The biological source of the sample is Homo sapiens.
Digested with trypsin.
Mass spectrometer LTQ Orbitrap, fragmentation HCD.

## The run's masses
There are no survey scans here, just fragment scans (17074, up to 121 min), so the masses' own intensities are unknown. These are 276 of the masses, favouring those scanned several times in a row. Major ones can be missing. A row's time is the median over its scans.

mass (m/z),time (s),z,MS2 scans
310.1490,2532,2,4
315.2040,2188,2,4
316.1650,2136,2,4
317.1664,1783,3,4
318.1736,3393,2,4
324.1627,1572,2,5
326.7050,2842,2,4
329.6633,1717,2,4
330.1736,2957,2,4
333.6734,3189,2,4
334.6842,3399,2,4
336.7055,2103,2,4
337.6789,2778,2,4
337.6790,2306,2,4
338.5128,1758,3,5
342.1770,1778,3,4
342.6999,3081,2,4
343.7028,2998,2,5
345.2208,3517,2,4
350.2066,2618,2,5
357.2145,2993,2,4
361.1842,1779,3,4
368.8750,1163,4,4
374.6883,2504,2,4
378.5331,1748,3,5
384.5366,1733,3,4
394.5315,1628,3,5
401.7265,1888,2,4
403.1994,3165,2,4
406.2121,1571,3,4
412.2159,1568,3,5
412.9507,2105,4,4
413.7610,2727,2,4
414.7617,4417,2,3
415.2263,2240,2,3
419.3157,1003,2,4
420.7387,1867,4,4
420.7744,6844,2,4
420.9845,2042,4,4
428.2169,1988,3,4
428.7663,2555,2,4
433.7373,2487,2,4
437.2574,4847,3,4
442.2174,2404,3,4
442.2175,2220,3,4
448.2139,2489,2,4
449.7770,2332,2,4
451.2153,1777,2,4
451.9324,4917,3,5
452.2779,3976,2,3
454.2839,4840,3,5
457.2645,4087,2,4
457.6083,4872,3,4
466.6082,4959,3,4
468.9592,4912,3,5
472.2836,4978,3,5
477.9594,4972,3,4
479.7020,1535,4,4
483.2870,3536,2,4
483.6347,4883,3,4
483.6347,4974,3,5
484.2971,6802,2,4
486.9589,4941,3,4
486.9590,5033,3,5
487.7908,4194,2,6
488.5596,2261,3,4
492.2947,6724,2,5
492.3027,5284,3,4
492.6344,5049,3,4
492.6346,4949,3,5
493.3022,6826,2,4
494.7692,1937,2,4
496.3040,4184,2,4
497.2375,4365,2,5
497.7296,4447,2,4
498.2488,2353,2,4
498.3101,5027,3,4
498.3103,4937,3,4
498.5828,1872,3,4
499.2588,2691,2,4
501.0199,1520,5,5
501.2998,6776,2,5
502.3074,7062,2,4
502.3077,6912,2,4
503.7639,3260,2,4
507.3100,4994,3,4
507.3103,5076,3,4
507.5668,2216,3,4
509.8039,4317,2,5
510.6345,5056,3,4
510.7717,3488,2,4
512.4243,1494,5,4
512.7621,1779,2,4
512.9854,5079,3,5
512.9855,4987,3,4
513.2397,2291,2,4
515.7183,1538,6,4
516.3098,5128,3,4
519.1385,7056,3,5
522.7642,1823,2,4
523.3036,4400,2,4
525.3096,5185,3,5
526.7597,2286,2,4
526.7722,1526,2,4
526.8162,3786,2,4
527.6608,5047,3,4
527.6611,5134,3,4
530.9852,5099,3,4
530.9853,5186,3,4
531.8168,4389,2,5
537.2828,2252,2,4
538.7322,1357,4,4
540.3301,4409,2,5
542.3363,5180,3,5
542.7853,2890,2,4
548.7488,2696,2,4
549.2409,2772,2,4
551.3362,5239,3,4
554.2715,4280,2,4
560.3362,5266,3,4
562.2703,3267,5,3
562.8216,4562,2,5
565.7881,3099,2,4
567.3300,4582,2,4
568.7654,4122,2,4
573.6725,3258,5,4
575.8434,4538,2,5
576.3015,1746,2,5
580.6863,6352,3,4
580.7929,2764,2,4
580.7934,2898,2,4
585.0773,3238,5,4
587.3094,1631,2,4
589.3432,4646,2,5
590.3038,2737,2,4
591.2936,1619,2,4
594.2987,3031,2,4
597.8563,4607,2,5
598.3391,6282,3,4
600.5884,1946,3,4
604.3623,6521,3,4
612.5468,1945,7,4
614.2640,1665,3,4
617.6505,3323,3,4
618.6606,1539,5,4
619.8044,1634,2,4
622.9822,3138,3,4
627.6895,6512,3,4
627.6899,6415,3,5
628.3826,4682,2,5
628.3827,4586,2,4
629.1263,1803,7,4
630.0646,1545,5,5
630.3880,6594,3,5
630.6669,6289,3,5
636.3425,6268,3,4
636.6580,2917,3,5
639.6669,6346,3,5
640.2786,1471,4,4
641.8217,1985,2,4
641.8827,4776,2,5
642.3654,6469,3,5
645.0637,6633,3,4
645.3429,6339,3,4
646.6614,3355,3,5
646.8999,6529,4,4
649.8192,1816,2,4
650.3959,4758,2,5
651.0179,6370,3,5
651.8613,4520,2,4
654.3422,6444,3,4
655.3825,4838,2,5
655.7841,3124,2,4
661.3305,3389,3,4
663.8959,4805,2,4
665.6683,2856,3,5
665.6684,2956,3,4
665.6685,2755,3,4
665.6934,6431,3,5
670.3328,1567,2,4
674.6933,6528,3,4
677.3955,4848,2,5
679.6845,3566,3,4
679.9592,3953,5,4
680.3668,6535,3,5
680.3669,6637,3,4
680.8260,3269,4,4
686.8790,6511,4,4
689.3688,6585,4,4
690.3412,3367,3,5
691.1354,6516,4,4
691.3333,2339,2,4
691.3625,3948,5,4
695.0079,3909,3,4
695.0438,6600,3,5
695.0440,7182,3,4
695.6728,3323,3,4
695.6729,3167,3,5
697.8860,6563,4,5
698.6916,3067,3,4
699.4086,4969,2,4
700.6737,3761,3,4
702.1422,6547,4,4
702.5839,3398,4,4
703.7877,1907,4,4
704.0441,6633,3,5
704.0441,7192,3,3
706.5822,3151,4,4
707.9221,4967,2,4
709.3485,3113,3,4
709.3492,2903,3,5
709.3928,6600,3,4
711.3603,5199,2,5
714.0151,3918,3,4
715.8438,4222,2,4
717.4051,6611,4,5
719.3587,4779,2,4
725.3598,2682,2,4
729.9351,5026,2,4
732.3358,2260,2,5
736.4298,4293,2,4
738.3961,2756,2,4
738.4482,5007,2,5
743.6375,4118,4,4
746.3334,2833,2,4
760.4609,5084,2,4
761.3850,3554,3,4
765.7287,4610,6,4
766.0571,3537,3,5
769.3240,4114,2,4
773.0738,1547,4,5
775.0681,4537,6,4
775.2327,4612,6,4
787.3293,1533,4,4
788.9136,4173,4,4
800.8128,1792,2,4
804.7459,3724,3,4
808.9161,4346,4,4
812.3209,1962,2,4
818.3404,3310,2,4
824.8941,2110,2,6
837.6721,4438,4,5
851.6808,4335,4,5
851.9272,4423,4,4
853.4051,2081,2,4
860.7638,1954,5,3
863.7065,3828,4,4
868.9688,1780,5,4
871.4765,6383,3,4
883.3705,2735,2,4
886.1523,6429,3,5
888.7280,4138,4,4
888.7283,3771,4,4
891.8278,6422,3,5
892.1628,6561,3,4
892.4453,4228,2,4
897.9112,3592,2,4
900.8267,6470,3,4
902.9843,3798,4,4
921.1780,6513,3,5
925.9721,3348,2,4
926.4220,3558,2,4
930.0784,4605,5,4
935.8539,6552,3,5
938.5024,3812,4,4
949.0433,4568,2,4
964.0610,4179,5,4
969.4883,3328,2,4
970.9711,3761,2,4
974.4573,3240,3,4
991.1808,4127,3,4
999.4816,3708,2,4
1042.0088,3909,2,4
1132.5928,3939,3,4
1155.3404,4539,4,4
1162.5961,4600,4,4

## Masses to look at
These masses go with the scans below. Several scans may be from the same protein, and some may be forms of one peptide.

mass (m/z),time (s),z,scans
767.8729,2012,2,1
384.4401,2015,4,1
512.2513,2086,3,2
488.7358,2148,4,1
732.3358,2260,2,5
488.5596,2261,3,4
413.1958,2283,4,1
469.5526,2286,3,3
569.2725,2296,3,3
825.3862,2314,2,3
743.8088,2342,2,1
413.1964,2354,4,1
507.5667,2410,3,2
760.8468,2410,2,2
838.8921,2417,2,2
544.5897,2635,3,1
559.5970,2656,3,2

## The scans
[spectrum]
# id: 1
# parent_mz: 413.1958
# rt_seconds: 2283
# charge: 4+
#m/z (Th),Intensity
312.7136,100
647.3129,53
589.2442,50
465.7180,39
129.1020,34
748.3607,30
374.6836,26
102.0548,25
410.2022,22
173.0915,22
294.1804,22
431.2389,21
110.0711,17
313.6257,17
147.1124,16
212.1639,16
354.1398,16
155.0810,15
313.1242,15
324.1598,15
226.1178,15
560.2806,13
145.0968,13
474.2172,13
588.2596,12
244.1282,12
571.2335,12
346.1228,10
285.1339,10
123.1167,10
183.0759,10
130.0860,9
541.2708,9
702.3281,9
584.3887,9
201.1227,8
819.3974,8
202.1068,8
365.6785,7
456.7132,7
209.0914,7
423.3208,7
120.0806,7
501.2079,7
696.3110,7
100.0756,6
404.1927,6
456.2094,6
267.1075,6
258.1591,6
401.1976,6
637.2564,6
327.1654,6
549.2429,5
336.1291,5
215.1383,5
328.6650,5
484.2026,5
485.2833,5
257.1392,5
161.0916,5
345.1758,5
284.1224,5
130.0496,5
Explained peaks: 102.0548: E immonium, 110.0711: H immonium, 120.0806: F immonium, 129.1020: y1-H2O, 130.0860: y1-NH3, 147.1124: y1, 173.0915: b3²⁺, 226.1178: b2-H2O, 244.1282: b2, 257.1392: int(HF-CO), 267.1075: int(EH), 285.1339: int(HF), 294.1804: y2, 324.1598: y5²⁺, 327.1654: b3-H2O, 336.1291: int(SEH-H2O), 345.1758: b3, 346.1228: int(TED), 354.1398: int(SEH), 365.6785: y6-H2O²⁺, 374.6836: y6²⁺, 401.1976: y7-H2O²⁺, 410.2022: y7²⁺, 431.2389: y3, 456.2094: b4-H2O, 465.7180: y8-H2O²⁺, 474.2172: b4, 501.2079: int(SEHF), 560.2806: y4, 571.2335: b5-H2O, 589.2442: b5, 647.3129: y5, 702.3281: b6, 748.3607: y6, 819.3974: y7
Match: N[Deamidated]KTEDLEATSEHFK (prob. 98%)
From: Vesicle-associated membrane protein 8 (VAMP8, Q9BV40)

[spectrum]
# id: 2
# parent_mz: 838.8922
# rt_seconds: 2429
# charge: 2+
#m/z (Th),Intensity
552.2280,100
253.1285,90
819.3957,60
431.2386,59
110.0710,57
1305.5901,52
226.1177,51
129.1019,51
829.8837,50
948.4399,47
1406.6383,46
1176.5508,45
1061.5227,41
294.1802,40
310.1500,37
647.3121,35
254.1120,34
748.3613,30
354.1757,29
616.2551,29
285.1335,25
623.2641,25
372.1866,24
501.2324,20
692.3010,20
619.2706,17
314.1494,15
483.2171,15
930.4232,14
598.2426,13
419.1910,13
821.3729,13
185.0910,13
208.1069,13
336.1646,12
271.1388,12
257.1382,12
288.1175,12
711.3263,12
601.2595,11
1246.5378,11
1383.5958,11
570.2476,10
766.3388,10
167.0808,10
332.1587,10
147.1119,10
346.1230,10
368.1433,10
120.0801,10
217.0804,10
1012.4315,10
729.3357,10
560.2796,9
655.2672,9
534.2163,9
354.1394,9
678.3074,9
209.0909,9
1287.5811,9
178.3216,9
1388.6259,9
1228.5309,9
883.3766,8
Compared with scan 1, the neutral mass is about 27.02 Da heavier. Shared peaks include scan 1's y1, y2, y3, y4, y5, y6 and y7. Moved by the same mass: scan 1's b2 to 271.1388, b3 to 372.1866, b4 to 501.2324, b5 to 616.2551, b6 to 729.3357.
Explained peaks: 110.0710: H immonium, 120.0801: F immonium, 129.1019: y1-H2O, 147.1119: y1, 217.0804: int(SE), 253.1285: b2-H2O, 254.1120: b2-NH3, 257.1382: int(HF-CO), 271.1388: b2, 285.1335: int(HF), 294.1802: y2, 346.1230: int(TED), 354.1394: int(SEH), 354.1757: b3-H2O, 372.1866: b3, 431.2386: y3, 483.2171: b4-H2O, 501.2324: b4, 560.2796: y4, 598.2426: b5-H2O, 616.2551: b5, 647.3121: y5, 692.3010: b12²⁺, 711.3263: b6-H2O, 729.3357: b6, 748.3613: y6, 819.3957: y7, 829.8837: parent-H2O²⁺, 930.4232: y8-H2O, 948.4399: y8, 1061.5227: y9, 1176.5508: y10, 1228.5309: b11-H2O, 1246.5378: b11, 1287.5811: y11-H2O, 1305.5901: y11, 1383.5958: b12, 1388.6259: y12-H2O, 1406.6383: y12
Match: [Formyl]-NKTEDLEATSEHFK (prob. 90%)
From: Vesicle-associated membrane protein 8 (VAMP8, Q9BV40)

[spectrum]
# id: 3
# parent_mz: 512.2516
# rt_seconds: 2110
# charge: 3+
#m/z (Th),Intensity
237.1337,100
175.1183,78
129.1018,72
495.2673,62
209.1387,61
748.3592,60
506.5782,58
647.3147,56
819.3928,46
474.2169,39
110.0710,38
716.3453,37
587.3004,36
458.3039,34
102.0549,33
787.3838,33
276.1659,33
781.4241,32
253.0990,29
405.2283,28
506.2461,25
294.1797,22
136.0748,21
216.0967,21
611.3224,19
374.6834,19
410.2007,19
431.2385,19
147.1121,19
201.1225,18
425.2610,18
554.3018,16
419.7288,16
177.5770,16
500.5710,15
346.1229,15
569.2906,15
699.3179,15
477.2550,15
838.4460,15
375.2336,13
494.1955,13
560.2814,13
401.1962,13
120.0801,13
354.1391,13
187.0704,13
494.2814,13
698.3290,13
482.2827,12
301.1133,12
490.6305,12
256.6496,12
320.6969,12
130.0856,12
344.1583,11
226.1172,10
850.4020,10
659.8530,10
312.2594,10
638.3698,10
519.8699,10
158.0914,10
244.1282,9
Compared with scan 1, the neutral mass is about 115.02 Da lighter. The peaks in common include scan 1's y2, y3, y4, y5, y6, y6²⁺, y7 and y7²⁺. Shifted by that mass: that scan's b5 to 474.2169 (b4 here), b6 to 587.3004 (b5 here).
Explained peaks: 102.0549: E immonium, 110.0710: H immonium, 120.0801: F immonium, 129.1018: y1-H2O, 130.0856: y1-NH3, 147.1121: y1, 294.1797: y2, 346.1229: int(TED), 354.1391: int(SEH), 374.6834: y6²⁺, 401.1962: y7-H2O²⁺, 410.2007: y7²⁺, 431.2385: y3, 474.2169: b4, 506.2461: parent-H2O³⁺, 506.5782: parent-NH3³⁺, 560.2814: y4, 569.2906: b5-H2O, 587.3004: b5, 647.3147: y5, 698.3290: b6-H2O, 699.3179: b6-NH3, 716.3453: b6, 748.3592: y6, 787.3838: b7, 819.3928: y7
Match: KTEDLEATSEHFK (prob. 99%)
From: Vesicle-associated membrane protein 8 (VAMP8, Q9BV40)

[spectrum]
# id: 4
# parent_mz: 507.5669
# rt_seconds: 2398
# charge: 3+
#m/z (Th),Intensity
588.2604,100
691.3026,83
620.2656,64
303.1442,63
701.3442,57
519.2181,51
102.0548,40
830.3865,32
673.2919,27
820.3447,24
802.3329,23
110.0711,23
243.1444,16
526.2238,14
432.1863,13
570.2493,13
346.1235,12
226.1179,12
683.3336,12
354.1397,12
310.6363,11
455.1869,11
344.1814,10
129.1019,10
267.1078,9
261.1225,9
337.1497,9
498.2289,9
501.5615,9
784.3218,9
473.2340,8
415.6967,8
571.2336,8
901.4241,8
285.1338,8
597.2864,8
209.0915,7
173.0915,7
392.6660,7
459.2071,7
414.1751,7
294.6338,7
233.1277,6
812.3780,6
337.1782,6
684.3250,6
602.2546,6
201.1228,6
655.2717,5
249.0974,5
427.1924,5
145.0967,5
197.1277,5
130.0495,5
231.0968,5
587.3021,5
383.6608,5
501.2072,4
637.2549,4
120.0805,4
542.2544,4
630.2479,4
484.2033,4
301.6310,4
Explained peaks: 102.0548: E immonium, 110.0711: H immonium, 120.0805: F immonium, 145.0967: int(AT-CO), 173.0915: int(AT), 226.1179: b2-NH3, 231.0968: int(TE), 243.1444: b2, 249.0974: int(EH-H2O), 267.1078: int(EH), 285.1338: y2-H2O, 294.6338: b5²⁺, 301.6310: y5-H2O²⁺, 303.1442: y2, 310.6363: y5²⁺, 337.1497: y6-H2O²⁺, 346.1235: int(TED), 354.1397: int(SEH), 414.1751: y3-H2O, 415.6967: b7²⁺, 432.1863: y3, 455.1869: int(TSEH), 459.2071: int(TEDL), 473.2340: b4, 501.2072: y4-H2O, 501.5615: parent-H2O³⁺, 519.2181: y4, 570.2493: b5-H2O, 571.2336: b5-NH3, 588.2604: b5, 602.2546: y5-H2O, 620.2656: y5, 673.2919: y6-H2O, 683.3336: b6-H2O, 691.3026: y6, 701.3442: b6, 802.3329: y7-H2O, 812.3780: b7-H2O, 820.3447: y7, 830.3865: b7, 901.4241: b8
Match: NKTEDLEATSEHF (prob. 99%)
From: Vesicle-associated membrane protein 8 (VAMP8, Q9BV40)

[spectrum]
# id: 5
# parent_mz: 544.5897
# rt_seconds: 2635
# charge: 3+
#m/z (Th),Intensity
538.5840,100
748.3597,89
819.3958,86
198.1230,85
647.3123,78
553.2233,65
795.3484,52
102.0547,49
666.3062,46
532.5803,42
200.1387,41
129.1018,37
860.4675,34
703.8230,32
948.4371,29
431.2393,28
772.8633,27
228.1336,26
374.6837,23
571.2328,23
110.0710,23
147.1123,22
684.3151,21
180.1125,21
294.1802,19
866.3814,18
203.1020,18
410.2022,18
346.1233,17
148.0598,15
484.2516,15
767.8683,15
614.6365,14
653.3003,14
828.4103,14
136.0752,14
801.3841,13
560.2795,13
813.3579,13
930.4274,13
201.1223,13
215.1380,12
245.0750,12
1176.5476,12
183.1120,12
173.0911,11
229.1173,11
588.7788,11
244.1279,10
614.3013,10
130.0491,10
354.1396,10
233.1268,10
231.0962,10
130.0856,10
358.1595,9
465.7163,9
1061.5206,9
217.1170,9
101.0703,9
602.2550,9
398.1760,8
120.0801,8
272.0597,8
Compared with scan 1, this peptide measures about 18.01 Da lighter. Shared peaks include that scan's y2, y3, y4, y5, y6, y6²⁺, y7 and y7²⁺. Shifted by that mass: scan 1's b5 to 571.2328, b6 to 684.3151.
Explained peaks: 102.0547: E immonium, 110.0710: H immonium, 120.0801: F immonium, 129.1018: y1-H2O, 130.0856: y1-NH3, 147.1123: y1, 173.0911: int(AT), 198.1230: a2, 201.1223: int(DL-CO), 203.1020: int(TE-CO), 229.1173: int(DL), 231.0962: int(TE), 245.0750: int(ED), 294.1802: y2, 346.1233: int(TED), 354.1396: int(SEH), 358.1595: int(EDL), 374.6837: y6²⁺, 398.1760: b7-H2O²⁺, 410.2022: y7²⁺, 431.2393: y3, 465.7163: y8-H2O²⁺, 538.5840: parent-H2O³⁺, 553.2233: b5-H2O, 560.2795: y4, 571.2328: b5, 588.7788: y10²⁺, 647.3123: y5, 653.3003: y11²⁺, 666.3062: b6-H2O, 684.3151: b6, 703.8230: y12²⁺, 748.3597: y6, 767.8683: y13²⁺, 795.3484: b7-H2O, 801.3841: y7-H2O, 813.3579: b7, 819.3958: y7, 866.3814: b8-H2O, 930.4274: y8-H2O, 948.4371: y8, 1061.5206: y9, 1176.5476: y10
Match: N[Ammonia-loss]KTEDLEATSEHFK (prob. 90%)
From: Vesicle-associated membrane protein 8 (VAMP8, Q9BV40)

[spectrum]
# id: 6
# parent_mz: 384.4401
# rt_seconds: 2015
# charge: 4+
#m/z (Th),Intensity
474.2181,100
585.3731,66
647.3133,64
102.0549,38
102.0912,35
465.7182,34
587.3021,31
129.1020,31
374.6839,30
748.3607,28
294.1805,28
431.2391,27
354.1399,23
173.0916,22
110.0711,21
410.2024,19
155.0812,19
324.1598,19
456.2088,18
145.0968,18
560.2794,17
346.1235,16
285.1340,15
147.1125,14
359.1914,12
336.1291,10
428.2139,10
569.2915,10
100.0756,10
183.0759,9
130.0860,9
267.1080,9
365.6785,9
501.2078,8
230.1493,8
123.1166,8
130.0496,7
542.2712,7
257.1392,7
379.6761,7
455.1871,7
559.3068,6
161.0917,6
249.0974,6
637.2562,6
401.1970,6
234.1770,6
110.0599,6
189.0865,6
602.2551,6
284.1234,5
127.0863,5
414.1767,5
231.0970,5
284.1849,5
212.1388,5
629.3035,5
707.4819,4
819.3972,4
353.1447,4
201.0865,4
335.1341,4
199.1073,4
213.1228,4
The same neutral mass as scan 3, in a different charge state, but 2 min earlier. Recurring here: that scan's y2, y3, y4, y5, y6, y6²⁺, y7 and y7²⁺.
Explained peaks: 102.0549: E immonium, 110.0711: H immonium, 129.1020: y1-H2O, 130.0860: y1-NH3, 145.0968: int(AT-CO), 147.1125: y1, 155.0812: int(AT-H2O), 161.0917: int(TS-CO), 173.0916: int(AT), 183.0759: int(EA-H2O), 189.0865: int(TS), 201.0865: int(EA), 212.1388: b2-H2O, 213.1228: b2-NH3, 230.1493: b2, 231.0970: int(TE), 249.0974: int(EH-H2O), 257.1392: int(HF-CO), 267.1080: int(EH), 285.1340: int(HF), 294.1805: y2, 324.1598: y5²⁺, 336.1291: int(SEH-H2O), 346.1235: int(TED), 354.1399: int(SEH), 359.1914: b3, 365.6785: y6-H2O²⁺, 374.6839: y6²⁺, 401.1970: y7-H2O²⁺, 410.2024: y7²⁺, 414.1767: int(EHF), 431.2391: y3, 455.1871: int(TSEH), 456.2088: b4-H2O, 465.7182: y8-H2O²⁺, 474.2181: b4, 501.2078: int(SEHF), 542.2712: y4-H2O, 559.3068: a5, 560.2794: y4, 569.2915: b5-H2O, 587.3021: b5, 629.3035: y5-H2O, 647.3133: y5, 748.3607: y6, 819.3972: y7
Match: KTEDLEATSEHFK (prob. 99%)
From: Vesicle-associated membrane protein 8 (VAMP8, Q9BV40)

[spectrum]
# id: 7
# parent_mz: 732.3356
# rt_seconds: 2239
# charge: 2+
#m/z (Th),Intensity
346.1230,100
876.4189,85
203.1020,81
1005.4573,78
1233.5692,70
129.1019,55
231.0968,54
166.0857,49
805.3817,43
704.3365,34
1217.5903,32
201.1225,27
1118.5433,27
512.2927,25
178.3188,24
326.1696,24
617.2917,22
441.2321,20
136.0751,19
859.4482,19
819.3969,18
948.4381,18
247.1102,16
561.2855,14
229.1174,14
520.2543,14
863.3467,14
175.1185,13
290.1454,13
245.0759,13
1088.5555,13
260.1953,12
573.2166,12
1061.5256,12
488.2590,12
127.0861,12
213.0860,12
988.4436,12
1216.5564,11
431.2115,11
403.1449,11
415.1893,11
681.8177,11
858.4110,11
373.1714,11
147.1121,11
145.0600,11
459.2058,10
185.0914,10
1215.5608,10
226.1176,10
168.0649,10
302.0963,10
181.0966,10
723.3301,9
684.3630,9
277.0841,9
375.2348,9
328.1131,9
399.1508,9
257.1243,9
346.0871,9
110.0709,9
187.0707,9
Explained peaks: 110.0709: H immonium, 129.1019: y1-H2O, 147.1121: y1, 201.1225: int(DL-CO), 203.1020: a2, 213.0860: b2-H2O, 229.1174: int(DL), 231.0968: b2, 245.0759: int(ED), 328.1131: b3-H2O, 346.1230: b3, 431.2115: a4, 459.2058: b4, 488.2590: y3, 617.2917: y10²⁺, 704.3365: y5, 723.3301: parent-H2O²⁺, 805.3817: y6, 858.4110: y7-H2O, 876.4189: y7, 1005.4573: y8, 1118.5433: y9, 1215.5608: y10-H2O, 1216.5564: y10-H2O iso1, 1233.5692: y10
Match: TEDLEATSEH[Carbamidomethyl]FK (prob. 70%)
From: Vesicle-associated membrane protein 8 (VAMP8, Q9BV40), if the peptide is right

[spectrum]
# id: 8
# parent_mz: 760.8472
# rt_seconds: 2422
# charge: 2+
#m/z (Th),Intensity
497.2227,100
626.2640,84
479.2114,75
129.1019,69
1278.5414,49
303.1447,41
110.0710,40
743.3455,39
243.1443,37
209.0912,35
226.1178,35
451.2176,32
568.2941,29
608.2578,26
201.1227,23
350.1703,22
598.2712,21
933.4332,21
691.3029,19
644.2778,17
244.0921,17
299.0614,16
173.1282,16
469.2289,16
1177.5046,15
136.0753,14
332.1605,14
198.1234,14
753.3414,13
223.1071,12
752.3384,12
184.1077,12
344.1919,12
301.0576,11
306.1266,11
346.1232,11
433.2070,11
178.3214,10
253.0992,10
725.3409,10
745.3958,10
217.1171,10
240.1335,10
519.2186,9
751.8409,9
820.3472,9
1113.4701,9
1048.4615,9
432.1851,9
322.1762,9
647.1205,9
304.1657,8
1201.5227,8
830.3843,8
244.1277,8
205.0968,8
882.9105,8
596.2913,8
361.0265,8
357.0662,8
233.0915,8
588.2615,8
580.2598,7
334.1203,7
The same neutral mass as scan 4, in a different charge state and at about the same time. Shared peaks include scan 4's b2, b5, b7, y2, y3, y4, y6 and y7.
Explained peaks: 110.0710: H immonium, 226.1178: b2-NH3, 243.1443: b2, 303.1447: y2, 344.1919: b3, 346.1232: int(TED), 432.1851: y3, 451.2176: b8²⁺, 519.2186: y4, 588.2615: b5, 691.3029: y6, 751.8409: parent-H2O²⁺, 752.3384: parent-NH3²⁺, 820.3472: y7, 830.3843: b7, 933.4332: y8, 1048.4615: y9, 1177.5046: y10, 1201.5227: b11-NH3, 1278.5414: y11
Match: NKTEDLEATSEHF (prob. 99%)
From: Vesicle-associated membrane protein 8 (VAMP8, Q9BV40)

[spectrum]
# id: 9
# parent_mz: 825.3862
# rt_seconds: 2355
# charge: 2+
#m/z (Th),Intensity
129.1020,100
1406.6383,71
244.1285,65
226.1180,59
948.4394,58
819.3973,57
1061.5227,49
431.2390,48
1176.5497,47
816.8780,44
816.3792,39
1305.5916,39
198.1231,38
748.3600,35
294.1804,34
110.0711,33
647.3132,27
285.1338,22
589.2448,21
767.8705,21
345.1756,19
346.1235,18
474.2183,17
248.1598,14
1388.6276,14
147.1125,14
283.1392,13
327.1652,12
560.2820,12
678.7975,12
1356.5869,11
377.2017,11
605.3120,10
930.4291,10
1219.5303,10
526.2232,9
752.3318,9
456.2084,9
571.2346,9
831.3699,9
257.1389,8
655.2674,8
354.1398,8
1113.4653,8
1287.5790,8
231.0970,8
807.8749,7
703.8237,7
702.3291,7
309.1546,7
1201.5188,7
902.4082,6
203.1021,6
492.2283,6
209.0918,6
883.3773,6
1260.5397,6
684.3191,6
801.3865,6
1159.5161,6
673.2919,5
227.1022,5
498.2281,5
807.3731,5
Same neutral mass as scan 1, at another charge. Recurring here: scan 1's b6, y1, y2, y3, y4, y5, y6 and y7.
Explained peaks: 110.0711: H immonium, 129.1020: y1-H2O, 147.1125: y1, 203.1021: int(TE-CO), 226.1180: b2-H2O, 227.1022: b2-NH3, 231.0970: int(TE), 244.1285: b2, 257.1389: int(HF-CO), 285.1338: int(HF), 294.1804: y2, 327.1652: b3-H2O, 345.1756: b3, 346.1235: int(TED), 354.1398: int(SEH), 431.2390: y3, 456.2084: b4-H2O, 474.2183: b4, 560.2820: y4, 571.2346: b5-H2O, 589.2448: b5, 647.3132: y5, 678.7975: b12²⁺, 684.3191: b6-H2O, 702.3291: b6, 703.8237: y12²⁺, 748.3600: y6, 752.3318: b13²⁺, 767.8705: y13²⁺, 801.3865: y7-H2O, 816.3792: parent-H2O²⁺, 816.8780: parent-NH3²⁺, 819.3973: y7, 831.3699: b7, 902.4082: b8, 930.4291: y8-H2O, 948.4394: y8, 1061.5227: y9, 1159.5161: y10-NH3, 1176.5497: y10, 1201.5188: b11-H2O, 1219.5303: b11, 1287.5790: y11-H2O, 1305.5916: y11, 1356.5869: b12, 1388.6276: y12-H2O, 1406.6383: y12
Match: N[Deamidated]KTEDLEATSEHFK (prob. 99%)
From: Vesicle-associated membrane protein 8 (VAMP8, Q9BV40)

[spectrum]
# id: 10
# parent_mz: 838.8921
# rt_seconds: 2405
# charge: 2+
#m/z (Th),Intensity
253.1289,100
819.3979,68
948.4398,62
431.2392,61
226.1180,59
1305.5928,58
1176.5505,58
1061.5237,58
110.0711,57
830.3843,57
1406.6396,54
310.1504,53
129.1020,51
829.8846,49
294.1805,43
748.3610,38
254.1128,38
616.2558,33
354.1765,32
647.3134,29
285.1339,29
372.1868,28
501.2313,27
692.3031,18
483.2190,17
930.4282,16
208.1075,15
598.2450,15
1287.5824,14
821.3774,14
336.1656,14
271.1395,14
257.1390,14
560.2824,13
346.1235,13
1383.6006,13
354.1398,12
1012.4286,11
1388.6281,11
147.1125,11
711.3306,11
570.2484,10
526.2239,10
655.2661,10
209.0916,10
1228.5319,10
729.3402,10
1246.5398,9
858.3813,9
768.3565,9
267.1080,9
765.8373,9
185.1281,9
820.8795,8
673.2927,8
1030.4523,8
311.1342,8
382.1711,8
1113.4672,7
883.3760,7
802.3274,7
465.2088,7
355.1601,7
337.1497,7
The same precursor as scan 2 and at about the same time. Shared peaks include that scan's y5, y6, y7, y8, y9, y10, y11 and y12.
Explained peaks: 110.0711: H immonium, 129.1020: y1-H2O, 147.1125: y1, 253.1289: b2-H2O, 254.1128: b2-NH3, 257.1390: int(HF-CO), 267.1080: int(EH), 271.1395: b2, 285.1339: int(HF), 294.1805: y2, 346.1235: int(TED), 354.1398: int(SEH), 354.1765: b3-H2O, 355.1601: b3-NH3, 372.1868: b3, 431.2392: y3, 465.2088: b8²⁺, 483.2190: b4-H2O, 501.2313: b4, 560.2824: y4, 598.2450: b5-H2O, 616.2558: b5, 647.3134: y5, 692.3031: b12²⁺, 711.3306: b6-H2O, 729.3402: b6, 748.3610: y6, 765.8373: b13²⁺, 819.3979: y7, 829.8846: parent-H2O²⁺, 830.3843: parent-NH3²⁺, 858.3813: b7, 930.4282: y8-H2O, 948.4398: y8, 1061.5237: y9, 1176.5505: y10, 1228.5319: b11-H2O, 1246.5398: b11, 1287.5824: y11-H2O, 1305.5928: y11, 1383.6006: b12, 1388.6281: y12-H2O, 1406.6396: y12
Match: [Formyl]-NKTEDLEATSEHFK (prob. 90%)
From: Vesicle-associated membrane protein 8 (VAMP8, Q9BV40)

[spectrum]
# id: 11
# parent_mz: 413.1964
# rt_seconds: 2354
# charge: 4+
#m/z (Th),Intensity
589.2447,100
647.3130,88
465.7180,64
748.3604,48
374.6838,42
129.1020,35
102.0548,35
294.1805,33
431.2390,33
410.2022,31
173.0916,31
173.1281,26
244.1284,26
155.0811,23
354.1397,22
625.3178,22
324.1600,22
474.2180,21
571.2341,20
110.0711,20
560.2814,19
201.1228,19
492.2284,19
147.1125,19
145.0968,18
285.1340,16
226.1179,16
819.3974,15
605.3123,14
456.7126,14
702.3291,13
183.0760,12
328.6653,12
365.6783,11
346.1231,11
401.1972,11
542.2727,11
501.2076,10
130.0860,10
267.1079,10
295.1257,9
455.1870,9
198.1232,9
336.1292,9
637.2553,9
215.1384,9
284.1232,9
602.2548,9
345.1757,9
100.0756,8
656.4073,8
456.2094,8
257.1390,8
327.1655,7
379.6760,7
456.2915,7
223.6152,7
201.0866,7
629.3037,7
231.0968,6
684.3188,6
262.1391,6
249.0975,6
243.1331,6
Same neutral mass as scan 9, in a different charge state and at about the same time. Shared peaks include that scan's b6, y1, y2, y3, y4, y5, y6 and y7.
Explained peaks: 102.0548: E immonium, 110.0711: H immonium, 129.1020: y1-H2O, 130.0860: y1-NH3, 147.1125: y1, 173.0916: b3²⁺, 183.0760: int(EA-H2O), 201.0866: int(EA), 215.1384: int(LE-CO), 226.1179: b2-H2O, 231.0968: int(TE), 243.1331: int(LE), 244.1284: b2, 249.0975: int(EH-H2O), 257.1390: int(HF-CO), 267.1079: int(EH), 285.1340: int(HF), 294.1805: y2, 295.1257: b5²⁺, 324.1600: y5²⁺, 327.1655: b3-H2O, 336.1292: int(SEH-H2O), 345.1757: b3, 346.1231: int(TED), 354.1397: int(SEH), 365.6783: y6-H2O²⁺, 374.6838: y6²⁺, 401.1972: y7-H2O²⁺, 410.2022: y7²⁺, 431.2390: y3, 455.1870: int(TSEH), 456.2094: b4-H2O, 465.7180: y8-H2O²⁺, 474.2180: b4, 501.2076: int(SEHF), 542.2727: y4-H2O, 560.2814: y4, 571.2341: b5-H2O, 589.2447: b5, 629.3037: y5-H2O, 647.3130: y5, 684.3188: b6-H2O, 702.3291: b6, 748.3604: y6, 819.3974: y7
Match: N[Deamidated]KTEDLEATSEHFK (prob. 99%)
From: Vesicle-associated membrane protein 8 (VAMP8, Q9BV40)

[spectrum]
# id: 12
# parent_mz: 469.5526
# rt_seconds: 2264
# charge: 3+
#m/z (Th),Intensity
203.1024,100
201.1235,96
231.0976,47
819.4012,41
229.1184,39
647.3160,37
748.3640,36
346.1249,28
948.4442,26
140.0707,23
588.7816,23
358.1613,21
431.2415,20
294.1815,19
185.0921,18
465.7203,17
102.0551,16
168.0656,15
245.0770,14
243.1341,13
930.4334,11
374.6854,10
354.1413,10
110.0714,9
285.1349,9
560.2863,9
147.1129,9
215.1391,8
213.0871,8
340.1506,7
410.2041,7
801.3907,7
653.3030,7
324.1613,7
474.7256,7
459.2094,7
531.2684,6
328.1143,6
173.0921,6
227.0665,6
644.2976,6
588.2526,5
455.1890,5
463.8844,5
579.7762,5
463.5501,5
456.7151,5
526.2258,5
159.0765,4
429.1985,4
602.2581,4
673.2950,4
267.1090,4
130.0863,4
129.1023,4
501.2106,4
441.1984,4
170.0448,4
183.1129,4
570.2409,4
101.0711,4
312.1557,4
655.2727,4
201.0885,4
Compared with scan 6, the neutral mass is about 128.10 Da lighter. Recurring here: that scan's y3, y4, y5, y5²⁺, y6, y6²⁺, y7 and y7²⁺. Moved by the same mass: that scan's b3 to 231.0976 (b2 here), b4 to 346.1249 (b3 here), b5 to 459.2094 (b4 here).
Explained peaks: 102.0551: E immonium, 110.0714: H immonium, 129.1023: y1-H2O, 130.0863: y1-NH3, 147.1129: y1, 173.0921: int(AT), 201.0885: int(EA), 201.1235: int(DL-CO), 203.1024: a2, 213.0871: b2-H2O, 215.1391: int(LE-CO), 227.0665: int(ED-H2O), 229.1184: int(DL), 231.0976: b2, 243.1341: int(LE), 245.0770: int(ED), 267.1090: int(EH), 285.1349: int(HF), 294.1815: y2, 324.1613: y5²⁺, 328.1143: b3-H2O, 340.1506: int(EDL-H2O), 346.1249: b3, 354.1413: int(SEH), 358.1613: int(EDL), 374.6854: y6²⁺, 410.2041: y7²⁺, 429.1985: int(DLEA), 431.2415: y3, 441.1984: b4-H2O, 455.1890: int(TSEH), 459.2094: b4, 463.5501: parent-H2O³⁺, 463.8844: parent-H2O³⁺ iso1, 465.7203: y8-H2O²⁺, 474.7256: y8²⁺, 501.2106: int(SEHF), 531.2684: y9²⁺, 560.2863: y4, 570.2409: b5-H2O, 579.7762: y10-H2O²⁺, 588.2526: b5, 588.7816: y10²⁺, 644.2976: y11-H2O²⁺, 647.3160: y5, 653.3030: y11²⁺, 748.3640: y6, 801.3907: y7-H2O, 819.4012: y7, 930.4334: y8-H2O, 948.4442: y8
Match: TEDLEATSEHFK (prob. 99%)
From: Vesicle-associated membrane protein 8 (VAMP8, Q9BV40)

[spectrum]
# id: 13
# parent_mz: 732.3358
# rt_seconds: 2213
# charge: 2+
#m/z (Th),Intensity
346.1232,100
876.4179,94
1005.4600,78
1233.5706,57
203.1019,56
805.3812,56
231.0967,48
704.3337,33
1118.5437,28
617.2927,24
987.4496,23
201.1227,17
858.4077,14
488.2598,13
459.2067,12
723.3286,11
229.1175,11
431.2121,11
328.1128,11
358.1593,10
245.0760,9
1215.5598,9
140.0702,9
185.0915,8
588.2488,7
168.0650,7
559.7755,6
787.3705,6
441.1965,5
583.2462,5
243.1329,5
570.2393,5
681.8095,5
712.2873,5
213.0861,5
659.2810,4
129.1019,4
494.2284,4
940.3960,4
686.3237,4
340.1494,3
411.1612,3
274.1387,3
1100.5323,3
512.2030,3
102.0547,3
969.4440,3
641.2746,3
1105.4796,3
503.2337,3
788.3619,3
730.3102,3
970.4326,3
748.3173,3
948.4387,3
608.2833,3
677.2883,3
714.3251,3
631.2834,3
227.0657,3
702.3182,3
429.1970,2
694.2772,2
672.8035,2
Relative to scan 12, the neutral mass is about 57.02 Da heavier. Recurring here: that scan's b2, b3, b4 and b5. Moved by the same mass: that scan's y3 to 488.2598, y5 to 704.3337, y6 to 805.3812, y7 to 876.4179, y8 to 1005.4600.
Explained peaks: 102.0547: E immonium, 129.1019: y1-H2O, 201.1227: int(DL-CO), 203.1019: a2, 213.0861: b2-H2O, 227.0657: int(ED-H2O), 229.1175: int(DL), 231.0967: b2, 243.1329: int(LE), 245.0760: int(ED), 328.1128: b3-H2O, 340.1494: int(EDL-H2O), 346.1232: b3, 358.1593: int(EDL), 411.1612: int(SEH[Carbamidomethyl]), 429.1970: int(DLEA), 431.2121: a4, 441.1965: b4-H2O, 459.2067: b4, 488.2598: y3, 494.2284: y8-H2O²⁺, 503.2337: y8²⁺, 559.7755: y9²⁺, 570.2393: b5-H2O, 588.2488: b5, 608.2833: y10-H2O²⁺, 641.2746: b6-H2O, 659.2810: b6, 672.8035: y11-H2O²⁺, 681.8095: y11²⁺, 686.3237: y5-H2O, 704.3337: y5, 723.3286: parent-H2O²⁺, 787.3705: y6-H2O, 788.3619: y6-NH3, 805.3812: y6, 858.4077: y7-H2O, 876.4179: y7, 987.4496: y8-H2O, 1005.4600: y8, 1100.5323: y9-H2O, 1118.5437: y9, 1215.5598: y10-H2O, 1233.5706: y10
Match: TEDLEATSEH[Carbamidomethyl]FK (prob. 70%)
From: Vesicle-associated membrane protein 8 (VAMP8, Q9BV40), if the peptide is right

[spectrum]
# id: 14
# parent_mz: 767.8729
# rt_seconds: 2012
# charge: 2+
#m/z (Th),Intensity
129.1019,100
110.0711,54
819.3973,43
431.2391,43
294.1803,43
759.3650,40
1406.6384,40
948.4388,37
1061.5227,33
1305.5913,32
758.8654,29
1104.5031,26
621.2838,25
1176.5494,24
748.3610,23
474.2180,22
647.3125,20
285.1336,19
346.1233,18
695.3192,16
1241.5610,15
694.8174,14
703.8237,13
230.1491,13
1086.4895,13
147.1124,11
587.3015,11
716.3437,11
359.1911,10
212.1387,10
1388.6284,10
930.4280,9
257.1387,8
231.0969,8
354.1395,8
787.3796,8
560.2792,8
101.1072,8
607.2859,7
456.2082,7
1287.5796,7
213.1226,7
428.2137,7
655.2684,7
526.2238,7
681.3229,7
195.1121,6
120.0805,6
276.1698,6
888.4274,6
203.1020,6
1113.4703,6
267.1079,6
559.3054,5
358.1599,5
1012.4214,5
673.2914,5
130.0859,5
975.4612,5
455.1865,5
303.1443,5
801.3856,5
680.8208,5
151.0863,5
Same neutral mass as scan 6, at another charge and at about the same time. Shared peaks include scan 6's b5, y1, y2, y3, y4, y5, y6 and y7.
Explained peaks: 101.1072: a1, 110.0711: H immonium, 120.0805: F immonium, 129.1019: y1-H2O, 130.0859: y1-NH3, 147.1124: y1, 203.1020: int(TE-CO), 212.1387: b2-H2O, 213.1226: b2-NH3, 230.1491: b2, 231.0969: int(TE), 257.1387: int(HF-CO), 267.1079: int(EH), 276.1698: y2-H2O, 285.1336: int(HF), 294.1803: y2, 346.1233: int(TED), 354.1395: int(SEH), 358.1599: int(EDL), 359.1911: b3, 431.2391: y3, 455.1865: int(TSEH), 456.2082: b4-H2O, 474.2180: b4, 559.3054: a5, 560.2792: y4, 587.3015: b5, 621.2838: b11²⁺, 647.3125: y5, 694.8174: b12²⁺, 695.3192: b12²⁺ iso1, 703.8237: y12²⁺, 716.3437: b6, 748.3610: y6, 758.8654: parent-H2O²⁺, 759.3650: parent-H2O²⁺ iso1, 787.3796: b7, 801.3856: y7-H2O, 819.3973: y7, 888.4274: b8, 930.4280: y8-H2O, 948.4388: y8, 975.4612: b9, 1061.5227: y9, 1086.4895: b10-H2O, 1104.5031: b10, 1176.5494: y10, 1241.5610: b11, 1287.5796: y11-H2O, 1305.5913: y11, 1388.6284: b12, 1406.6384: y12
Match: KTEDLEATSEHFK (prob. 99%)
From: Vesicle-associated membrane protein 8 (VAMP8, Q9BV40)

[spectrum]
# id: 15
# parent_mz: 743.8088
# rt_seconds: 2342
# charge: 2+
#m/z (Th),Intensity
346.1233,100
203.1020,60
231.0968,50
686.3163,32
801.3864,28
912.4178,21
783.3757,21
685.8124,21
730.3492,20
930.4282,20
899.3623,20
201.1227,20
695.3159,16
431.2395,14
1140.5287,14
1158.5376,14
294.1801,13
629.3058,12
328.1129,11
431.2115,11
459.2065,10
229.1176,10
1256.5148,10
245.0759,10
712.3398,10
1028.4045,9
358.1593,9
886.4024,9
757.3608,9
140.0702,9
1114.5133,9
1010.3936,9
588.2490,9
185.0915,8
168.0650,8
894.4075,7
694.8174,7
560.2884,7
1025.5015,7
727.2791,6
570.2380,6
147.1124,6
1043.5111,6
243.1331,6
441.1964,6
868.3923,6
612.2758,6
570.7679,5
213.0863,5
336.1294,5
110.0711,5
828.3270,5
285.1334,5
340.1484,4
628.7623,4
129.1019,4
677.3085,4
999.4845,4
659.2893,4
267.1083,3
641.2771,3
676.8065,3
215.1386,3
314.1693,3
Relative to scan 12, this peptide measures about 79.97 Da heavier. Recurring here: scan 12's b2, b3, b4, b5, y1, y2 and y3. Moved by the same mass, divided by the ion's charge: that scan's y5 to 727.2791, y6 to 828.3270, y7 to 899.3623, y8 to 1028.4045, y10²⁺ to 628.7623.
Explained peaks: 110.0711: H immonium, 129.1019: y1-H2O, 147.1124: y1, 201.1227: int(DL-CO), 203.1020: a2, 213.0863: b2-H2O, 215.1386: int(LE-CO), 229.1176: int(DL), 231.0968: b2, 243.1331: int(LE), 245.0759: int(ED), 267.1083: int(EH), 285.1334: int(HF), 294.1801: y2, 314.1693: int(LEA), 328.1129: b3-H2O, 340.1484: int(EDL-H2O), 346.1233: b3, 358.1593: int(EDL), 431.2115: a4, 431.2395: y3, 441.1964: b4-H2O, 459.2065: b4, 570.2380: b5-H2O, 588.2490: b5, 628.7623: y10²⁺, 629.3058: y5-H3PO4, 641.2771: b6-H2O, 659.2893: b6, 694.8174: parent-H3PO4²⁺, 727.2791: y5, 730.3492: y6-H3PO4, 801.3864: y7-H3PO4, 828.3270: y6, 899.3623: y7, 930.4282: y8-H3PO4, 1010.3936: y8-H2O, 1028.4045: y8, 1043.5111: y9-H3PO4, 1158.5376: y10-H3PO4, 1256.5148: y10
Match: TEDLEATS[Phospho]EHFK (prob. 98%)
From: Vesicle-associated membrane protein 8 (VAMP8, Q9BV40)

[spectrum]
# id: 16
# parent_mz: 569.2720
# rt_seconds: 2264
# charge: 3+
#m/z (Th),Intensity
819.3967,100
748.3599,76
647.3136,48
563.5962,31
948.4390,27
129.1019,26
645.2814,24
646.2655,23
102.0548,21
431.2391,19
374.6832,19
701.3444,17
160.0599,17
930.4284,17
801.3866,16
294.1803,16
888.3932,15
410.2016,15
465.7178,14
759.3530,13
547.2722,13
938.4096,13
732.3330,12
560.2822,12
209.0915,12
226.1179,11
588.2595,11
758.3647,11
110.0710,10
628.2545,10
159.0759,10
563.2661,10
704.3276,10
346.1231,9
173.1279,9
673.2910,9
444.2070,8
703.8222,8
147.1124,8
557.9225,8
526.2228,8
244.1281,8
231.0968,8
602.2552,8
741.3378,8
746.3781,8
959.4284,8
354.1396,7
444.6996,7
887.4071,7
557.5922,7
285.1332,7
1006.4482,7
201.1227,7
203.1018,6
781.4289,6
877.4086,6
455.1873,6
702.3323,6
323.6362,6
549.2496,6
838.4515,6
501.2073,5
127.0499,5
Explained peaks: 102.0548: E immonium, 110.0710: H immonium, 129.1019: y1-H2O, 147.1124: y1, 226.1179: b2-NH3, 285.1332: int(HF), 294.1803: y2, 354.1396: int(SEH), 374.6832: y6²⁺, 410.2016: y7²⁺, 431.2391: y3, 444.2070: b7²⁺, 455.1873: int(TSEH), 465.7178: y8-H2O²⁺, 501.2073: int(SEHF), 560.2822: y4, 563.2661: parent-H2O³⁺, 563.5962: parent-NH3³⁺, 628.2545: b5-NH3, 645.2814: b5, 647.3136: y5, 673.2910: y11-NH3²⁺, 732.3330: y12²⁺, 741.3378: b6-NH3, 748.3599: y6, 758.3647: b6, 801.3866: y7-H2O, 819.3967: y7, 887.4071: b7, 930.4284: y8-H2O, 948.4390: y8
Match: NKTE[Carbamidomethyl]DLEATSEHFK (prob. 40%); or NKTED[Carbamidomethyl]LEATSEHFK (prob. 30%)
From: Vesicle-associated membrane protein 8 (VAMP8, Q9BV40), if the peptide is right

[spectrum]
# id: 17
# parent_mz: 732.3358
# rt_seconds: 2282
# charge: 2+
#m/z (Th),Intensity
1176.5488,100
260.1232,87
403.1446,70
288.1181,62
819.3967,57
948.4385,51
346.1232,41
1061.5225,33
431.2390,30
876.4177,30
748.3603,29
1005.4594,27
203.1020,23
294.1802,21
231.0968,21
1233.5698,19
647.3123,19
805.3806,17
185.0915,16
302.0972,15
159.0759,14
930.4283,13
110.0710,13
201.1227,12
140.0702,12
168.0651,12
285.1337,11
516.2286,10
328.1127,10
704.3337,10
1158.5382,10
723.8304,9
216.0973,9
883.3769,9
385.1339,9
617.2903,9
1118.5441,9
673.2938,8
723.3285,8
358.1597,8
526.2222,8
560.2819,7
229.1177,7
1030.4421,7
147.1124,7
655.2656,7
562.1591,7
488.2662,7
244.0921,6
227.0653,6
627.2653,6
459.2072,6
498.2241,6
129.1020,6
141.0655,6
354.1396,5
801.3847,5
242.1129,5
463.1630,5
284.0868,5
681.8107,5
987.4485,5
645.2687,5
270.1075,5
Relative to scan 12, the neutral mass is about 57.02 Da heavier. The peaks in common include that scan's y1, y2, y3, y4, y5, y6, y7 and y8. Shifted by that mass, divided by the ion's charge: that scan's b2 to 288.1181, b3 to 403.1446, b4 to 516.2286, b5 to 645.2687, y11²⁺ to 681.8107.
Explained peaks: 110.0710: H immonium, 129.1020: y1-H2O, 147.1124: y1, 201.1227: int(DL-CO), 229.1177: int(DL), 260.1232: a2, 270.1075: b2-H2O, 284.0868: int(E[Carbamidomethyl]D-H2O), 285.1337: int(HF), 288.1181: b2, 294.1802: y2, 302.0972: int(E[Carbamidomethyl]D), 354.1396: int(SEH), 358.1597: int(DLE), 385.1339: b3-H2O, 403.1446: b3, 431.2390: y3, 516.2286: b4, 560.2819: y4, 627.2653: b5-H2O, 645.2687: b5, 647.3123: y5, 673.2938: y11-NH3²⁺, 681.8107: y11²⁺, 723.3285: parent-H2O²⁺, 723.8304: parent-H2O²⁺ iso1, 748.3603: y6, 801.3847: y7-H2O, 819.3967: y7, 930.4283: y8-H2O, 948.4385: y8, 1061.5225: y9, 1158.5382: y10-H2O, 1176.5488: y10
Match: TE[Carbamidomethyl]DLEATSEHFK (prob. 65%); or TED[Carbamidomethyl]LEATSEHFK (prob. 5%)
From: Vesicle-associated membrane protein 8 (VAMP8, Q9BV40), if the peptide is right

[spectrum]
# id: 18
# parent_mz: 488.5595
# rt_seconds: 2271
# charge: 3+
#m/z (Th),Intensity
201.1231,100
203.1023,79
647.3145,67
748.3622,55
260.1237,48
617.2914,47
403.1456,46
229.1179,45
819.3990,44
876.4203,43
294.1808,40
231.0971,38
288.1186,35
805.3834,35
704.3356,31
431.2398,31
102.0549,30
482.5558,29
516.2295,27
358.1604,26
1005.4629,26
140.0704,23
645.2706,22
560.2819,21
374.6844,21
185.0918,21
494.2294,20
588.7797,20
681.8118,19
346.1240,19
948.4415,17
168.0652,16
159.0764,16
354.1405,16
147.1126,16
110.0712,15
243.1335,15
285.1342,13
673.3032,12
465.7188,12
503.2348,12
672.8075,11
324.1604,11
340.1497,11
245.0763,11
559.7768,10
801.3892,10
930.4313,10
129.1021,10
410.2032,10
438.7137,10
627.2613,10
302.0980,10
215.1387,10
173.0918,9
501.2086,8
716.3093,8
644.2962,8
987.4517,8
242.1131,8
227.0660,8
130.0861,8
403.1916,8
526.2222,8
Against scan 12, the neutral mass is about 57.02 Da heavier. Recurring here: scan 12's y3, y4, y5, y5²⁺, y6, y6²⁺, y7 and y7²⁺. Shifted by that mass, divided by the ion's charge: scan 12's b5 to 645.2706, y8 to 1005.4629, y8²⁺ to 503.2348, y9²⁺ to 559.7768, y10²⁺ to 617.2914.
Explained peaks: 102.0549: E immonium, 110.0712: H immonium, 129.1021: y1-H2O, 130.0861: y1-NH3, 147.1126: y1, 173.0918: int(AT), 201.1231: int(DL-CO), 203.1023: a2, 227.0660: int(ED-H2O), 229.1179: int(DL), 231.0971: b2, 242.1131: int(ATS-H2O), 245.0763: int(ED), 260.1237: int(ATS), 285.1342: int(HF), 294.1808: y2, 324.1604: y5²⁺, 340.1497: int(EDL-H2O), 346.1240: b3, 354.1405: int(SEH), 358.1604: int(EDL), 374.6844: y6²⁺, 410.2032: y7²⁺, 431.2398: y3, 482.5558: parent-H2O³⁺, 494.2294: y8-H2O²⁺, 501.2086: int(SEHF), 503.2348: y8²⁺, 559.7768: y9²⁺, 560.2819: y4, 617.2914: y10²⁺, 627.2613: b5-H2O, 645.2706: b5, 647.3145: y5, 672.8075: y11-H2O²⁺, 673.3032: y11-NH3²⁺, 681.8118: y11²⁺, 716.3093: b6, 748.3622: y6, 801.3892: y7-H2O, 819.3990: y7, 987.4517: y8-H2O, 1005.4629: y8
Match: TEDLE[Carbamidomethyl]ATSEHFK (prob. 65%)
From: Vesicle-associated membrane protein 8 (VAMP8, Q9BV40), if the peptide is right

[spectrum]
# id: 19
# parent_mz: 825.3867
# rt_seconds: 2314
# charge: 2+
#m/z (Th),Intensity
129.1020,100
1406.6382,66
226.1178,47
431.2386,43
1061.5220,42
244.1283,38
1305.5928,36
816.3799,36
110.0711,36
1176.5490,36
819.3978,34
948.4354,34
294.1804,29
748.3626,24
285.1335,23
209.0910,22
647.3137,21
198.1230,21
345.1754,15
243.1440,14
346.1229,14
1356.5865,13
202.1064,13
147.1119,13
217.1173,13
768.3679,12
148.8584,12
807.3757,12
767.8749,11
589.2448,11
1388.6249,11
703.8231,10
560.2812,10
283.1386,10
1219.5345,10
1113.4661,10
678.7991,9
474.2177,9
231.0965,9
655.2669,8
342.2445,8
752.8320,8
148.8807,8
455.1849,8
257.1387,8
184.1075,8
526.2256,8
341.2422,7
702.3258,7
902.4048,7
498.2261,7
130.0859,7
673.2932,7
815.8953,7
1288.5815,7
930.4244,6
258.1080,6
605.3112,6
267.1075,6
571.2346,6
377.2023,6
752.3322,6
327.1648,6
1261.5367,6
Same precursor as scan 9. The peaks in common include that scan's y7, y8, y9, y10, y11, y12, y12²⁺ and y13²⁺.
Explained peaks: 110.0711: H immonium, 129.1020: y1-H2O, 130.0859: y1-NH3, 147.1119: y1, 226.1178: b2-H2O, 231.0965: int(TE), 244.1283: b2, 257.1387: int(HF-CO), 267.1075: int(EH), 285.1335: int(HF), 294.1804: y2, 327.1648: b3-H2O, 345.1754: b3, 346.1229: int(TED), 431.2386: y3, 455.1849: int(TSEH), 474.2177: b4, 560.2812: y4, 571.2346: b5-H2O, 589.2448: b5, 647.3137: y5, 678.7991: b12²⁺, 702.3258: b6, 703.8231: y12²⁺, 748.3626: y6, 752.3322: b13²⁺, 752.8320: b13²⁺ iso1, 767.8749: y13²⁺, 816.3799: parent-H2O²⁺, 819.3978: y7, 902.4048: b8, 930.4244: y8-H2O, 948.4354: y8, 1061.5220: y9, 1176.5490: y10, 1219.5345: b11, 1305.5928: y11, 1356.5865: b12, 1388.6249: y12-H2O, 1406.6382: y12
Match: N[Deamidated]KTEDLEATSEHFK (prob. 99%)
From: Vesicle-associated membrane protein 8 (VAMP8, Q9BV40)

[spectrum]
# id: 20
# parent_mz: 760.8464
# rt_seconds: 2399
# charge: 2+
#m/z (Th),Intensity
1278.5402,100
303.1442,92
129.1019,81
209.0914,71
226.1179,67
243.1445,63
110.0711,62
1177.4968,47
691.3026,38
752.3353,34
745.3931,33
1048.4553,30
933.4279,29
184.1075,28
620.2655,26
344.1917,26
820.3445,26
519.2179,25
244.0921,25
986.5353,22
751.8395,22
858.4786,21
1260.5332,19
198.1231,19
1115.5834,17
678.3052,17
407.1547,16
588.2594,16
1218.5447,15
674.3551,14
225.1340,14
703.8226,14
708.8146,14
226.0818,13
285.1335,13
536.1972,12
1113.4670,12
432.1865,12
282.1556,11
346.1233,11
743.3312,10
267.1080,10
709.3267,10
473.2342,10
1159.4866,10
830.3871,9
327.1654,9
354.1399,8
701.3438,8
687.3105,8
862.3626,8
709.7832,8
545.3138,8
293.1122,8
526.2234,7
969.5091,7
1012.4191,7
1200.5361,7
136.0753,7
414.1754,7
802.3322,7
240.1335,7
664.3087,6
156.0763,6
Same neutral mass as scan 4, at another charge and at about the same time. Recurring here: that scan's b6, b7, y2, y3, y4, y5, y6 and y7.
Explained peaks: 110.0711: H immonium, 225.1340: b2-H2O, 226.1179: b2-NH3, 243.1445: b2, 267.1080: int(EH), 285.1335: y2-H2O, 303.1442: y2, 327.1654: b3-NH3, 344.1917: b3, 346.1233: int(TED), 354.1399: int(SEH), 414.1754: y3-H2O, 432.1865: y3, 473.2342: b4, 519.2179: y4, 588.2594: b5, 620.2655: y5, 678.3052: b12²⁺, 691.3026: y6, 701.3438: b6, 703.8226: y12²⁺, 751.8395: parent-H2O²⁺, 752.3353: parent-NH3²⁺, 802.3322: y7-H2O, 820.3445: y7, 830.3871: b7, 933.4279: y8, 1048.4553: y9, 1159.4866: y10-H2O, 1177.4968: y10, 1200.5361: b11-H2O, 1218.5447: b11, 1260.5332: y11-H2O, 1278.5402: y11
Match: NKTEDLEATSEHF (prob. 99%)
From: Vesicle-associated membrane protein 8 (VAMP8, Q9BV40)

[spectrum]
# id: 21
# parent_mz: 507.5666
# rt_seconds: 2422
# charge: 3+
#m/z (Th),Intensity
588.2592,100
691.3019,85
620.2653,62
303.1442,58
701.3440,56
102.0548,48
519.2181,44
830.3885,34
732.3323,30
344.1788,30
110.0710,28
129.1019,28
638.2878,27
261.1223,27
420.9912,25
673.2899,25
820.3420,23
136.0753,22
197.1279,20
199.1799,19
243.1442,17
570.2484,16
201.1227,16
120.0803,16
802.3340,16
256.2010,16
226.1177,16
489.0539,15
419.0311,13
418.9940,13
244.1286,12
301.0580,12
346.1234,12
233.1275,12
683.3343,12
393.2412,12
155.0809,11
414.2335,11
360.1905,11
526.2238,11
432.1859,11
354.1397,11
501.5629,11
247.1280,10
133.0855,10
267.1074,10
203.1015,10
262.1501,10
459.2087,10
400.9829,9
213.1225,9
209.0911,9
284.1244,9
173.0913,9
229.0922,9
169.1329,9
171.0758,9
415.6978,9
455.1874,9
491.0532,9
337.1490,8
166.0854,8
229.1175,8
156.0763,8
The same neutral mass as scan 20, in a different charge state and at about the same time. Shared peaks include scan 20's b6, b7, y2, y3, y4, y5, y6 and y7.
Explained peaks: 102.0548: E immonium, 110.0710: H immonium, 120.0803: F immonium, 155.0809: int(AT-H2O), 166.0854: y1, 173.0913: int(AT), 201.1227: int(DL-CO), 226.1177: b2-NH3, 229.1175: int(DL), 243.1442: b2, 267.1074: int(EH), 303.1442: y2, 337.1490: y6-H2O²⁺, 346.1234: int(TED), 354.1397: int(SEH), 415.6978: b7²⁺, 432.1859: y3, 455.1874: int(TSEH), 459.2087: int(TEDL), 501.5629: parent-H2O³⁺, 519.2181: y4, 570.2484: b5-H2O, 588.2592: b5, 620.2653: y5, 673.2899: y6-H2O, 683.3343: b6-H2O, 691.3019: y6, 701.3440: b6, 802.3340: y7-H2O, 820.3420: y7, 830.3885: b7
Match: NKTEDLEATSEHF (prob. 99%)
From: Vesicle-associated membrane protein 8 (VAMP8, Q9BV40)

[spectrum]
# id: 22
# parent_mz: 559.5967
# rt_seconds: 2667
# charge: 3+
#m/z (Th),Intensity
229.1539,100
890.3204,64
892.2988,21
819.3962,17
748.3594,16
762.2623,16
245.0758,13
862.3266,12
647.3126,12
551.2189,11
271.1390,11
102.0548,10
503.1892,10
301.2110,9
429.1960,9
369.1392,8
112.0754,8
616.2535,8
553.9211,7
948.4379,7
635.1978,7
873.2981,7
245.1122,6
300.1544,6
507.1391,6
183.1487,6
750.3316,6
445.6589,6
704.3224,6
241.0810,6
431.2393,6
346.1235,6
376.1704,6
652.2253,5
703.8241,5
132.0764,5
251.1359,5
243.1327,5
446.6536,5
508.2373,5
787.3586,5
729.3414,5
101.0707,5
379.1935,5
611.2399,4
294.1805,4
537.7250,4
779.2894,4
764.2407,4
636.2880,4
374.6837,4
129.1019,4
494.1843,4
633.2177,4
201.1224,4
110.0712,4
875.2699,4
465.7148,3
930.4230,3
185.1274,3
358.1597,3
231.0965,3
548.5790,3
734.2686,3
The same neutral mass as scan 10, in a different charge state, but 4 min later. Recurring here: scan 10's b5, b6, y2, y3, y5, y6, y7 and y8.
Explained peaks: 102.0548: E immonium, 110.0712: H immonium, 129.1019: y1-H2O, 271.1390: b2, 294.1805: y2, 374.6837: y6²⁺, 431.2393: y3, 465.7148: y8-H2O²⁺, 553.9211: parent-NH3³⁺, 616.2535: b5, 647.3126: y5, 703.8241: y12²⁺, 704.3224: y12²⁺ iso1, 729.3414: b6, 748.3594: y6, 819.3962: y7, 930.4230: y8-H2O, 948.4379: y8
Match: [Formyl]-NKTEDLEATSEHFK (prob. 85%)
From: Vesicle-associated membrane protein 8 (VAMP8, Q9BV40)

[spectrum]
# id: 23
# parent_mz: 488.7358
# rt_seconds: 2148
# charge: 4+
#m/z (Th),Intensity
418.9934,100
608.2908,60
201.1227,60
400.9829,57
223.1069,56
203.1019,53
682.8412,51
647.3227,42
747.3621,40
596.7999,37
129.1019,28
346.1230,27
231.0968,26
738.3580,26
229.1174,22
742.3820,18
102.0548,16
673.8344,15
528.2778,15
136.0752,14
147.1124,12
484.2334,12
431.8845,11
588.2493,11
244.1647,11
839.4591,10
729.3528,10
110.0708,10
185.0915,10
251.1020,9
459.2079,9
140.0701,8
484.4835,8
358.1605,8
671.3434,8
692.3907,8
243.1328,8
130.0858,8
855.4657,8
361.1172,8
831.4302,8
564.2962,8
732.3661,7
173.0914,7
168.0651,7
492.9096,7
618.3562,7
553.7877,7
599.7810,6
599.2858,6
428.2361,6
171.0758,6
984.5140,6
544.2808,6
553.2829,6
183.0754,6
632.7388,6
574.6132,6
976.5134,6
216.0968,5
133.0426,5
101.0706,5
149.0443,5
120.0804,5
Against scan 12, this peptide measures about 545.28 Da heavier. The peaks in common include scan 12's b2, b3, b4, b5 and y1. Moved by the same mass, divided by the ion's charge: scan 12's y2 to 839.4591 (y7 here), y3 to 976.5134 (y8 here), y5²⁺ to 596.7999 (y10²⁺ here), y6²⁺ to 647.3227 (y11²⁺ here), y7²⁺ to 682.8412 (y12²⁺ here).
Explained peaks: 101.0706: Q immonium, 102.0548: E immonium, 110.0708: H immonium, 120.0804: F immonium, 129.1019: y1-H2O, 130.0858: y1-NH3, 147.1124: y1, 173.0914: y3-NH3²⁺, 201.1227: int(DL-CO), 203.1019: a2, 216.0968: int(SQ), 229.1174: int(DL), 231.0968: b2, 243.1328: int(LE), 346.1230: b3, 358.1605: int(EDL), 431.8845: y11³⁺, 459.2079: b4, 484.2334: parent-H2O⁴⁺, 484.4835: parent-H2O⁴⁺ iso1, 544.2808: y9-H2O²⁺, 553.2829: y9²⁺, 553.7877: y9²⁺ iso1, 564.2962: y5, 574.6132: y15³⁺, 588.2493: b5, 596.7999: y10²⁺, 647.3227: y11²⁺, 673.8344: y12-H2O²⁺, 682.8412: y12²⁺, 692.3907: y6, 738.3580: y13-H2O²⁺, 747.3621: y13²⁺, 839.4591: y7, 976.5134: y8
Match: TEDLEATSEHFKTTSQK (prob. 99%)
From: Vesicle-associated membrane protein 8 (VAMP8, Q9BV40)

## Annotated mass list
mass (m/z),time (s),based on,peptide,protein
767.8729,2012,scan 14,KTEDLEATSEHFK,VAMP8
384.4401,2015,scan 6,KTEDLEATSEHFK,VAMP8
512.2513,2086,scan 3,KTEDLEATSEHFK,VAMP8
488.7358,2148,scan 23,TEDLEATSEHFKTTSQK,VAMP8
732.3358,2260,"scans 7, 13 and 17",TEDLEATSEH[Carbamidomethyl]FK (uncertain),"VAMP8, if the peptide is right"
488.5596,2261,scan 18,TEDLE[Carbamidomethyl]ATSEHFK (uncertain),"VAMP8, if the peptide is right"
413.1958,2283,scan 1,N[Deamidated]KTEDLEATSEHFK,VAMP8
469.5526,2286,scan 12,TEDLEATSEHFK,VAMP8
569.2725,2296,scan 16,NKTE[Carbamidomethyl]DLEATSEHFK (only a guess),"VAMP8, if the peptide is right"
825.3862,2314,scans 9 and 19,N[Deamidated]KTEDLEATSEHFK,VAMP8
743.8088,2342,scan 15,TEDLEATS[Phospho]EHFK,VAMP8
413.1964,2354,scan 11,N[Deamidated]KTEDLEATSEHFK,VAMP8
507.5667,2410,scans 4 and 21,NKTEDLEATSEHF,VAMP8
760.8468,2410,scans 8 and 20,NKTEDLEATSEHF,VAMP8
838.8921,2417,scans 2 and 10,[Formyl]-NKTEDLEATSEHFK,VAMP8
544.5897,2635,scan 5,N[Ammonia-loss]KTEDLEATSEHFK,VAMP8
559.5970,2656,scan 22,[Formyl]-NKTEDLEATSEHFK,VAMP8

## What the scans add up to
- Scans 1, 2, 3, 4, 5, 6, 8, 9, 10, 11, 12, 14, 15, 19, 20, 21, 22 and 23: 5 peptides of Vesicle-associated membrane protein 8 (VAMP8, Q9BV40). These scans cover residues 46-64 of its 100 residues. Scans 7, 13, 16, 17 and 18 may belong here too.